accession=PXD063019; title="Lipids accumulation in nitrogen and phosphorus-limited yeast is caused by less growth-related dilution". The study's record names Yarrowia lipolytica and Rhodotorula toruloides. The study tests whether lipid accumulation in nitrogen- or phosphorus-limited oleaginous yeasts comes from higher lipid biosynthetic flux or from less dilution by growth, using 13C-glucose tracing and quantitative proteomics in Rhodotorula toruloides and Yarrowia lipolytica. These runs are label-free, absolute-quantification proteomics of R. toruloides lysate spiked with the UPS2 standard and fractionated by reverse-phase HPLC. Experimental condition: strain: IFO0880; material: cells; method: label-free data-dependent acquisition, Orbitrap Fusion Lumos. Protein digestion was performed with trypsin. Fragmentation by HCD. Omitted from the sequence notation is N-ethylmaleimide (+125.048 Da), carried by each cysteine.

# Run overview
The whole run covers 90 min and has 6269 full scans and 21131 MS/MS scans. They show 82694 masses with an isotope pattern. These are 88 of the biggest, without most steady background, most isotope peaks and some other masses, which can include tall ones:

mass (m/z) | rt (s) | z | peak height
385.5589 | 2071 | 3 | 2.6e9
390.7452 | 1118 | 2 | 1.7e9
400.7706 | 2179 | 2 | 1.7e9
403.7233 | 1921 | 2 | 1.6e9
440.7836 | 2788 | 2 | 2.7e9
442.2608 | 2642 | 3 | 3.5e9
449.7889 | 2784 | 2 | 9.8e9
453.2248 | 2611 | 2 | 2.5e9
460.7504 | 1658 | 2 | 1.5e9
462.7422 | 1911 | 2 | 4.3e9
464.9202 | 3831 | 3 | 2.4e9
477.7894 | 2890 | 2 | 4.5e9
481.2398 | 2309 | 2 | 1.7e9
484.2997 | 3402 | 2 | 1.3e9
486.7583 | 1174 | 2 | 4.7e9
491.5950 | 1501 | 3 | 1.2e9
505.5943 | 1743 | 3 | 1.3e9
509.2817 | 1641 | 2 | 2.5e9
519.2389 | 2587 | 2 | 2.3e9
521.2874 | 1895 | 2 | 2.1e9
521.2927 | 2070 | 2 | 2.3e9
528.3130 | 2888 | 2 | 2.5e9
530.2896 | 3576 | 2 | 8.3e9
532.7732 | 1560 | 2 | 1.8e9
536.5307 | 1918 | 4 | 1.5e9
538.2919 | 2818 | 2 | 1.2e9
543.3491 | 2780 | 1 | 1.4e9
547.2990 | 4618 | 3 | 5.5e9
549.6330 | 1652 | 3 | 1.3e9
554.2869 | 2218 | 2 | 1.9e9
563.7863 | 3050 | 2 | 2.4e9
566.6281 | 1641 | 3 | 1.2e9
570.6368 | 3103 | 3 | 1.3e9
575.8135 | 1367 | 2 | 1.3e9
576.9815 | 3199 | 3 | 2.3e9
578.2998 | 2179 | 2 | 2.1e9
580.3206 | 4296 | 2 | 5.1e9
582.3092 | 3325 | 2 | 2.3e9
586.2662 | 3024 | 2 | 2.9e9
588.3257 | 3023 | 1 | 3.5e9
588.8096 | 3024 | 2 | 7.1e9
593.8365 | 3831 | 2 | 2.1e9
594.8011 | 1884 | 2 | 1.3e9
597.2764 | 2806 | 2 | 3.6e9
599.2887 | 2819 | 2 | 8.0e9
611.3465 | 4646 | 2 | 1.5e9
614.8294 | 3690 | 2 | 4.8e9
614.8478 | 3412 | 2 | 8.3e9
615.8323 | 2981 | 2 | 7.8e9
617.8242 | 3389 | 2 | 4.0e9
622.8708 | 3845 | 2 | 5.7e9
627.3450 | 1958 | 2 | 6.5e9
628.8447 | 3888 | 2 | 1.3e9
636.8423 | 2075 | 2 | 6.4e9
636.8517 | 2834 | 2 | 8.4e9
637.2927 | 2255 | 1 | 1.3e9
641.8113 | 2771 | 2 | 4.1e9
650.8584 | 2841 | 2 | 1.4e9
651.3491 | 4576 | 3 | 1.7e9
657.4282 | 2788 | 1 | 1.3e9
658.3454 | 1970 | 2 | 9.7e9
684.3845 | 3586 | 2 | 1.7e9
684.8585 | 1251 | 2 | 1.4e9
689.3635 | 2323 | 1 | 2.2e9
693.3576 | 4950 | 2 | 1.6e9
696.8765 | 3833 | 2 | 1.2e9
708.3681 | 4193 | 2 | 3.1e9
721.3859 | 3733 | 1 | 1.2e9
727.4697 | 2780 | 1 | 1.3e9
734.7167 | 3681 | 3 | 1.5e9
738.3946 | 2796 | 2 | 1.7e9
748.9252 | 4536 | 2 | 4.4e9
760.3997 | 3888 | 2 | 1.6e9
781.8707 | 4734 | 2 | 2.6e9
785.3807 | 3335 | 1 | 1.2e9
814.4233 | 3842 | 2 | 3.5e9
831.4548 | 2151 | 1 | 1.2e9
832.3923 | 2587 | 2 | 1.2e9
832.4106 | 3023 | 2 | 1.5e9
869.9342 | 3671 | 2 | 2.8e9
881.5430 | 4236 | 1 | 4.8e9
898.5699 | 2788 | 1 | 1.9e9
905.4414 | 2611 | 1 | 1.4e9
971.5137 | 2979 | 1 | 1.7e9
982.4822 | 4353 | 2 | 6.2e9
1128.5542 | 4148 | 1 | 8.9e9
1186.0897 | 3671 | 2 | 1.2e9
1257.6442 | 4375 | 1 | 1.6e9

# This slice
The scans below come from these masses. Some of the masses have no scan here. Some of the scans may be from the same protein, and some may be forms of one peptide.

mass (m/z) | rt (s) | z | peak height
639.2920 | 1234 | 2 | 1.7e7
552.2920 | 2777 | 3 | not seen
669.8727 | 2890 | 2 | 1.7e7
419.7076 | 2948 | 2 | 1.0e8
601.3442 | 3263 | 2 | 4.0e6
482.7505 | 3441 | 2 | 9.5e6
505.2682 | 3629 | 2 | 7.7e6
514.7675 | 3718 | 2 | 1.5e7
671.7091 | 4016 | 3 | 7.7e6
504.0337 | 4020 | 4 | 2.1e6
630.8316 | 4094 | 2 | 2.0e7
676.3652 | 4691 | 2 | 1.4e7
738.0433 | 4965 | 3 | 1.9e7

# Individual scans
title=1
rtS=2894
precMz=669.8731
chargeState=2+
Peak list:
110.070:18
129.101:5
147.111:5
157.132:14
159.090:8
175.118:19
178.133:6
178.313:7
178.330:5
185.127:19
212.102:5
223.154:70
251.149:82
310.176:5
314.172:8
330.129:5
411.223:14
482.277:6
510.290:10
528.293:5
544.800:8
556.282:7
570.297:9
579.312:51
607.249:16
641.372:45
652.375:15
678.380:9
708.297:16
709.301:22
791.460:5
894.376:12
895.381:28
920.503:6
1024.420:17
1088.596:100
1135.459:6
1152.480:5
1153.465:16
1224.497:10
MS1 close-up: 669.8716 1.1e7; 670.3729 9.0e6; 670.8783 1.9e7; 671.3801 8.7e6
Candidate sequences:
1. HLPAEIVPATYK (0.99)
Ions assigned:
- y10, 1088.596
- b2, 251.149
- a2, 223.154
- y5, 579.312
- H immonium, 110.070
- y3, 411.223
- internal PAEIV, 510.290
- y6, 678.380
- internal AEI, 314.172
- y10 2+, 544.800
- y8, 920.503
- y1-H2O, 129.101
- y7, 791.460
- y2, 310.176
- y1, 147.111

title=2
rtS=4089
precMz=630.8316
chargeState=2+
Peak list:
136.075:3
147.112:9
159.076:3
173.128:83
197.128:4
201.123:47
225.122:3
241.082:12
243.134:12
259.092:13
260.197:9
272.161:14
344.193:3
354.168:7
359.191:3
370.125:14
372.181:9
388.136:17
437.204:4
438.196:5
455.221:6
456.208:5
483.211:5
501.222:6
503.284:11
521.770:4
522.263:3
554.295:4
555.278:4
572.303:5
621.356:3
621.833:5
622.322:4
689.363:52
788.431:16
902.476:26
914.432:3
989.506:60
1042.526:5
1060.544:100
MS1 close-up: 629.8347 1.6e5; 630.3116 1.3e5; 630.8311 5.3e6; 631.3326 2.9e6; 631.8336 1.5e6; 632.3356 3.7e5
Candidate sequences:
1. SLASNVWNEIK (0.99)
Ions assigned:
- y9, 1060.544
- a2, 173.128
- y8, 989.506
- y5, 689.363
- b2, 201.123
- y7, 902.476
- y6, 788.431
- b3, 272.161
- internal EI, 243.134
- y4, 503.284
- y2, 260.197
- y1, 147.112
- b5-H2O, 455.221
- b6, 572.303
- b5-NH3, 456.208
- y9-H2O, 1042.526
- precursor-H2O 2+, 621.833
- y9-H2O 2+, 521.770
- b6-H2O, 554.295
- b6-NH3, 555.278
- precursor-NH3 2+, 622.322
- b4, 359.191
- y9-NH3 2+, 522.263
- internal AS, 159.076
- internal EI-H2O, 225.122

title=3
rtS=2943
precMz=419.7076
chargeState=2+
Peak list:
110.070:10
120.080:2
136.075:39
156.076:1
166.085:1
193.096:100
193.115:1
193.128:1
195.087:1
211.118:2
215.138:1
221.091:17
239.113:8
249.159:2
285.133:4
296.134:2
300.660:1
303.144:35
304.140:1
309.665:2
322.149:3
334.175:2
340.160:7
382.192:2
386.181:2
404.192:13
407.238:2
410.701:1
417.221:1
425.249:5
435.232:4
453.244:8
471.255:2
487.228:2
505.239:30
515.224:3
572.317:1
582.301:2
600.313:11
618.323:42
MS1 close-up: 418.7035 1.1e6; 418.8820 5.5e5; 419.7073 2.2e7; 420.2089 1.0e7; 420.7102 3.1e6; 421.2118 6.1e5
Candidate sequences:
1. GYLTTHF (0.98)
Ions assigned:
- a2, 193.096
- y5, 618.323
- Y immonium, 136.075
- y2, 303.144
- y4, 505.239
- b2, 221.091
- y3, 404.192
- y5-H2O, 600.313
- H immonium, 110.070
- internal TH, 239.113
- internal LTTH, 453.244
- internal TTH, 340.160
- y2-H2O, 285.133
- internal TTH-H2O, 322.149
- y3-H2O, 386.181
- y4-H2O, 487.228
- y5 2+, 309.665
- F immonium, 120.080
- internal TH-CO, 211.118
- b3, 334.175
- y6-H2O 2+, 382.192
- internal LT, 215.138
- y5-H2O 2+, 300.660
- precursor-H2O 2+, 410.701
- y1, 166.085

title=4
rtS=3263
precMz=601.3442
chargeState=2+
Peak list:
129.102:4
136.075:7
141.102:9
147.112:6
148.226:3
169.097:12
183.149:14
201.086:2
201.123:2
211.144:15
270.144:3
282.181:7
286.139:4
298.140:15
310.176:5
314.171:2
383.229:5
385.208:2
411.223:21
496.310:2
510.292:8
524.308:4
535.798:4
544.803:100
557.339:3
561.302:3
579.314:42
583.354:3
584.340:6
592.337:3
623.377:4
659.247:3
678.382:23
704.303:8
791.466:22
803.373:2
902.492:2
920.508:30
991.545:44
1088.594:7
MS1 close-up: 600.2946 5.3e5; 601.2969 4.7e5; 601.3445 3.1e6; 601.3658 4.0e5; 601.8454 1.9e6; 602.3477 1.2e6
Compared with scan 1, the neutral mass is about 137.06 Da lighter. Shared peaks include that scan's y1, y2, y5, y6, y8, y10 and y10 2+.
Candidate sequences:
1. LPAEIVPATYK (0.99)
Ions assigned:
- y10 2+, 544.803
- y9, 991.545
- y5, 579.314
- y8, 920.508
- y6, 678.382
- b8, 791.466
- b4, 411.223
- b2, 211.144
- internal PAE, 298.140
- a2, 183.149
- internal PA, 169.097
- internal PA-CO, 141.102
- internal PAEIV, 510.292
- y10, 1088.594
- b3, 282.181
- Y immonium, 136.075
- y1, 147.112
- a4, 383.229
- y2, 310.176
- y10-H2O 2+, 535.798
- b5, 524.308
- y1-H2O, 129.102
- b6, 623.377
- y5-H2O, 561.302
- internal PAT, 270.144
- precursor-H2O 2+, 592.337
- internal AEI, 314.171
- internal AE, 201.086
- a5, 496.310
- y8-H2O, 902.492

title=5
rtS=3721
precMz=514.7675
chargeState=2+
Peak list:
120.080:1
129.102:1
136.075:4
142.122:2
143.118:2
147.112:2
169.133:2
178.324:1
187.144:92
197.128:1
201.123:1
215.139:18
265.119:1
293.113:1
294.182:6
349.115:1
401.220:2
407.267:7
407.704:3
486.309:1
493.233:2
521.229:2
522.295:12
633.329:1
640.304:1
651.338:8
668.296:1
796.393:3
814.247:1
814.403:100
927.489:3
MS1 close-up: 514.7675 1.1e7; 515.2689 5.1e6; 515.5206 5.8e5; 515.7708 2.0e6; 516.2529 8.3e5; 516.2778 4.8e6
Candidate sequences:
1. TIYEN[Deamidated]LFK (0.99)
Ions assigned:
- y6, 814.403
- a2, 187.144
- b2, 215.139
- y4, 522.295
- y5, 651.338
- y3, 407.267
- y2, 294.182
- Y immonium, 136.075
- y7, 927.489
- y6-H2O, 796.393
- y6 2+, 407.704
- y1, 147.112
- internal IYEN[Deamidated], 521.229
- internal YE, 293.113
- b2-H2O, 197.128
- y5-H2O, 633.329
- F immonium, 120.080
- y1-H2O, 129.102
- internal YE-CO, 265.119

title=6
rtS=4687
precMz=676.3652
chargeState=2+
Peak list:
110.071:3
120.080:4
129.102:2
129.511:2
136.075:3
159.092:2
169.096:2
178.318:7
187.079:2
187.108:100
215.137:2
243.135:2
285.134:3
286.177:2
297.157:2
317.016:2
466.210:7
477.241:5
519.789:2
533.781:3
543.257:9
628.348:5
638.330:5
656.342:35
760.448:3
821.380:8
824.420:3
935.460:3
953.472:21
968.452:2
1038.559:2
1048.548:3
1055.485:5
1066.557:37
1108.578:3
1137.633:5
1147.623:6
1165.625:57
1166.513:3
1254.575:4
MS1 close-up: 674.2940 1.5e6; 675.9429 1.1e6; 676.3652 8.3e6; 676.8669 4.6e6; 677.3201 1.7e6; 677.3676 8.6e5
Candidate sequences:
1. EYLHLPAEIVPA (0.99)
Ions assigned:
- y2, 187.108
- b10, 1165.625
- b9, 1066.557
- b5, 656.342
- b8, 953.472
- b4, 543.257
- b10-H2O, 1147.623
- b8 2+, 477.241
- a10, 1137.633
- a5, 628.348
- b5-H2O, 638.330
- Y immonium, 136.075
- b9-H2O, 1048.548
- b7, 824.420
- b9 2+, 533.781
- H immonium, 110.071
- b8-H2O, 935.460
- y3, 286.177
- internal EI, 243.135
- internal EI-CO, 215.137
- a9, 1038.559
- y2-H2O, 169.096

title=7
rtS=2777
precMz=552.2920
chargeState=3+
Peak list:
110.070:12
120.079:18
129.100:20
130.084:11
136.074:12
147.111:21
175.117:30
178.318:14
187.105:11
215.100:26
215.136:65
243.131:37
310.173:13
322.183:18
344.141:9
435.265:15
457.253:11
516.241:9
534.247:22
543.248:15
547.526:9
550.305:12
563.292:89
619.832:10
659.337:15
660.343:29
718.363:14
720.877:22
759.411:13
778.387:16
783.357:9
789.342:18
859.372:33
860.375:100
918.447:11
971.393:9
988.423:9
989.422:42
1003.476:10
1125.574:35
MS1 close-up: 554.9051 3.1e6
Candidate sequences:
1. VDTTIPDGDREIPVK (0.90)
Ions assigned:
- y10 2+, 563.292
- y10, 1125.574
- b2, 215.100
- y13 2+, 720.877
- y1, 147.111
- y1-H2O, 129.100
- y14 2+, 778.387
- y1-NH3, 130.084
- a2, 187.105
- y8 2+, 457.253
- y11 2+, 619.832

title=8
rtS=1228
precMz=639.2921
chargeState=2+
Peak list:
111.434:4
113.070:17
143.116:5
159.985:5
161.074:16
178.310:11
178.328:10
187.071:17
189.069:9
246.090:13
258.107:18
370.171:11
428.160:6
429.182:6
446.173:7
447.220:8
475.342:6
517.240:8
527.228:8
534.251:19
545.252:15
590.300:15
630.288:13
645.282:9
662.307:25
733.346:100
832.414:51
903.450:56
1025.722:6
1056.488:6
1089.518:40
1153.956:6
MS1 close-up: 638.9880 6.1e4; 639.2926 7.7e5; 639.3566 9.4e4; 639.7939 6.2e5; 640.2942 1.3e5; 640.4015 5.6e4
Candidate sequences:
1. GMGEAVAQSGGGEK (0.99)
Ions assigned:
- y8, 733.346
- y10, 903.450
- y9, 832.414
- y12, 1089.518
- y7, 662.307
- y6, 534.251
- internal GEA, 258.107
- internal GE, 187.071
- a2, 161.074
- y12 2+, 545.252
- precursor-H2O 2+, 630.288
- b3, 246.090
- b2, 189.069
- y7-NH3, 645.282
- y5, 447.220
- b6-H2O, 527.228
- b5, 446.173
- b5-H2O, 428.160

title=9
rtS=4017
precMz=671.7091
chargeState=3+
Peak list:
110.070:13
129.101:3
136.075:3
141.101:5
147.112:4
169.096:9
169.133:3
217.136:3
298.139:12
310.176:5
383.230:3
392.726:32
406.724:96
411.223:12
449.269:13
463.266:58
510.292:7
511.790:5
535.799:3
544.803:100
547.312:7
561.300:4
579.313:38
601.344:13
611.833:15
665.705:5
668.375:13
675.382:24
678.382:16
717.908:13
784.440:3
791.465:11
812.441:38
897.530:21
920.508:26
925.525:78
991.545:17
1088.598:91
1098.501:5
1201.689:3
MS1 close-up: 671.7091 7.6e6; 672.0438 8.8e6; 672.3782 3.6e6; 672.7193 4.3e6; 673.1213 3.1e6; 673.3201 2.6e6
Against scan 1, the neutral mass is about 674.37 Da heavier. Shared peaks include scan 1's y2, y3, y5, y6, y7, y8, y10 and y10 2+. Shifted by that mass: scan 1's b2 to 925.525 (b7 here).
Candidate sequences:
1. LREYLHLPAEIVPATYK (0.99)
Ions assigned:
- y10 2+, 544.803
- b6 2+, 406.724
- y10, 1088.598
- b7, 925.525
- b7 2+, 463.266
- y5, 579.313
- b6, 812.441
- y8, 920.508
- b5, 675.382
- a7, 897.530
- y9, 991.545
- y6, 678.382
- b10 2+, 611.833
- b12 2+, 717.908
- H immonium, 110.070
- y11 2+, 601.344
- b11 2+, 668.375
- internal PAE, 298.139
- y3, 411.223
- y7, 791.465
- internal PA, 169.096
- internal PAEIV, 510.292
- b9 2+, 547.312
- precursor-H2O 3+, 665.705
- b8 2+, 511.790
- internal PA-CO, 141.101
- y2, 310.176
- y1, 147.112
- y5-H2O, 561.300
- y1-H2O, 129.101
- y10-H2O 2+, 535.799
- y11, 1201.689
- Y immonium, 136.075

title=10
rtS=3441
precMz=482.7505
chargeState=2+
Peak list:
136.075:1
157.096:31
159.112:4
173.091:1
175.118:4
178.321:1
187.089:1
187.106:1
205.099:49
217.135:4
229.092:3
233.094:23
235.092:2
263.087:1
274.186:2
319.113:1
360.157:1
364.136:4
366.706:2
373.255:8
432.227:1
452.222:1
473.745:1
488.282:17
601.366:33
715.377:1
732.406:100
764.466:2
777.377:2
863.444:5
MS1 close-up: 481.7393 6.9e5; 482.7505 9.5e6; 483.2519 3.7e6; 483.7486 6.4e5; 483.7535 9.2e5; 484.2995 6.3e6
Candidate sequences:
1. TMMLDVVR (0.99)
Ions assigned:
- y6, 732.406
- a2, 205.099
- y5, 601.366
- b2, 233.094
- y4, 488.282
- y3, 373.255
- y7, 863.444
- b3, 364.136
- y1, 175.118
- internal MM-CO, 235.092
- y6 2+, 366.706
- y2, 274.186
- internal MLD, 360.157
- y7 2+, 432.227
- precursor-H2O 2+, 473.745
- internal MM, 263.087
- y6-NH3, 715.377

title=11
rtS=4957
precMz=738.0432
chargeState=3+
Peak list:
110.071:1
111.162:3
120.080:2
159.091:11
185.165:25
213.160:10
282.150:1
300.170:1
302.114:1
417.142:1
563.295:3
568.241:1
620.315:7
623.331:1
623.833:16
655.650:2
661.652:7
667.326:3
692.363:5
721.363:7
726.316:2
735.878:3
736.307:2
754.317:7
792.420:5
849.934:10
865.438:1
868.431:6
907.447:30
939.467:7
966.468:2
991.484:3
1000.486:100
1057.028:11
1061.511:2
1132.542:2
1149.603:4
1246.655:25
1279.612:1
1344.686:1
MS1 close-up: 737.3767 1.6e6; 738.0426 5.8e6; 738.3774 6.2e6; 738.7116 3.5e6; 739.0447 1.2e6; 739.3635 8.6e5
Candidate sequences:
1. VLWDDLSHPPIAFTGPQYR (0.99)
Ions assigned:
- y17 2+, 1000.486
- y16 2+, 907.447
- y11, 1246.655
- a2, 185.165
- y11 2+, 623.833
- y18 2+, 1057.028
- W immonium, 159.091
- y15 2+, 849.934
- b2, 213.160
- y8, 939.467
- y5, 620.315
- y6, 721.363
- y7, 868.431
- y12 2+, 692.363
- y14 2+, 792.420
- y10, 1149.603
- y4, 563.295
- y17-H2O 2+, 991.484
- y17 3+, 667.326
- y13 2+, 735.878
- F immonium, 120.080
- b8, 966.468
- b12, 1344.686
- internal LW, 300.170
- internal WD, 302.114
- y4 2+, 282.150
- H immonium, 110.071
- internal WDD, 417.142

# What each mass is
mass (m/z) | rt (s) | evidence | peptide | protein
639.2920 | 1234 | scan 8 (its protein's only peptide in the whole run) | GMGEAVAQSGGGEK | Mitochondrial carrier domain-containing protein (A0A0K3CNC5) (rests on one peptide)
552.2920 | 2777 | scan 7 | VDTTIPDGDREIPVK | linoleate 8R-lipoxygenase (A0A0K3CJB8)
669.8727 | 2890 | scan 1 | HLPAEIVPATYK | BY PROTMAP: gi|472588454|gb|EMS25926.1| 40S ribosomal protein s10 [Rhodosporidium toruloides NP11] gi|647396246|emb|CDR38270.1| RHTO0S03e07228g1_1 [Rhodosporidium toruloides] (A0A0K3C7U8)
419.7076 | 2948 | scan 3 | GYLTTHF | BY PROTMAP: gi|472588454|gb|EMS25926.1| 40S ribosomal protein s10 [Rhodosporidium toruloides NP11] gi|647396246|emb|CDR38270.1| RHTO0S03e07228g1_1 [Rhodosporidium toruloides] (A0A0K3C7U8)
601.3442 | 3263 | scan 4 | LPAEIVPATYK | BY PROTMAP: gi|472588454|gb|EMS25926.1| 40S ribosomal protein s10 [Rhodosporidium toruloides NP11] gi|647396246|emb|CDR38270.1| RHTO0S03e07228g1_1 [Rhodosporidium toruloides] (A0A0K3C7U8)
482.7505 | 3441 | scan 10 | TMMLDVVR | linoleate 8R-lipoxygenase (A0A0K3CJB8)
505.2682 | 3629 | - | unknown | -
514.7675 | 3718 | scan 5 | TIYEN[Deamidated]LFK | BY PROTMAP: gi|472588454|gb|EMS25926.1| 40S ribosomal protein s10 [Rhodosporidium toruloides NP11] gi|647396246|emb|CDR38270.1| RHTO0S03e07228g1_1 [Rhodosporidium toruloides] (A0A0K3C7U8)
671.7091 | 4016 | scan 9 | LREYLHLPAEIVPATYK | BY PROTMAP: gi|472588454|gb|EMS25926.1| 40S ribosomal protein s10 [Rhodosporidium toruloides NP11] gi|647396246|emb|CDR38270.1| RHTO0S03e07228g1_1 [Rhodosporidium toruloides] (A0A0K3C7U8)
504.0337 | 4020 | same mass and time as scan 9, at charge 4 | LREYLHLPAEIVPATYK | BY PROTMAP: gi|472588454|gb|EMS25926.1| 40S ribosomal protein s10 [Rhodosporidium toruloides NP11] gi|647396246|emb|CDR38270.1| RHTO0S03e07228g1_1 [Rhodosporidium toruloides] (A0A0K3C7U8)
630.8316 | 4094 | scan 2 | SLASNVWNEIK | linoleate 8R-lipoxygenase (A0A0K3CJB8)
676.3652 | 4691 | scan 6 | EYLHLPAEIVPA | BY PROTMAP: gi|472588454|gb|EMS25926.1| 40S ribosomal protein s10 [Rhodosporidium toruloides NP11] gi|647396246|emb|CDR38270.1| RHTO0S03e07228g1_1 [Rhodosporidium toruloides] (A0A0K3C7U8)
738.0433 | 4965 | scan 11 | VLWDDLSHPPIAFTGPQYR | linoleate 8R-lipoxygenase (A0A0K3CJB8)

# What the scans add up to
- Scans 1, 3, 4, 5, 6 and 9: 6 peptides of BY PROTMAP: gi|472588454|gb|EMS25926.1| 40S ribosomal protein s10 [Rhodosporidium toruloides NP11] gi|647396246|emb|CDR38270.1| RHTO0S03e07228g1_1 [Rhodosporidium toruloides] (FGENESH: predicted gene_1.568, A0A0K3C7U8). These scans cover residues 10-17, 53-59 and 76-92 of its 151 residues.
- Scans 2, 7, 10 and 11: 4 peptides of linoleate 8R-lipoxygenase (FGENESH: predicted gene_11.116, A0A0K3CJB8). These scans cover residues 75-85, 141-159, 770-777 and 981-995 of its 1107 residues.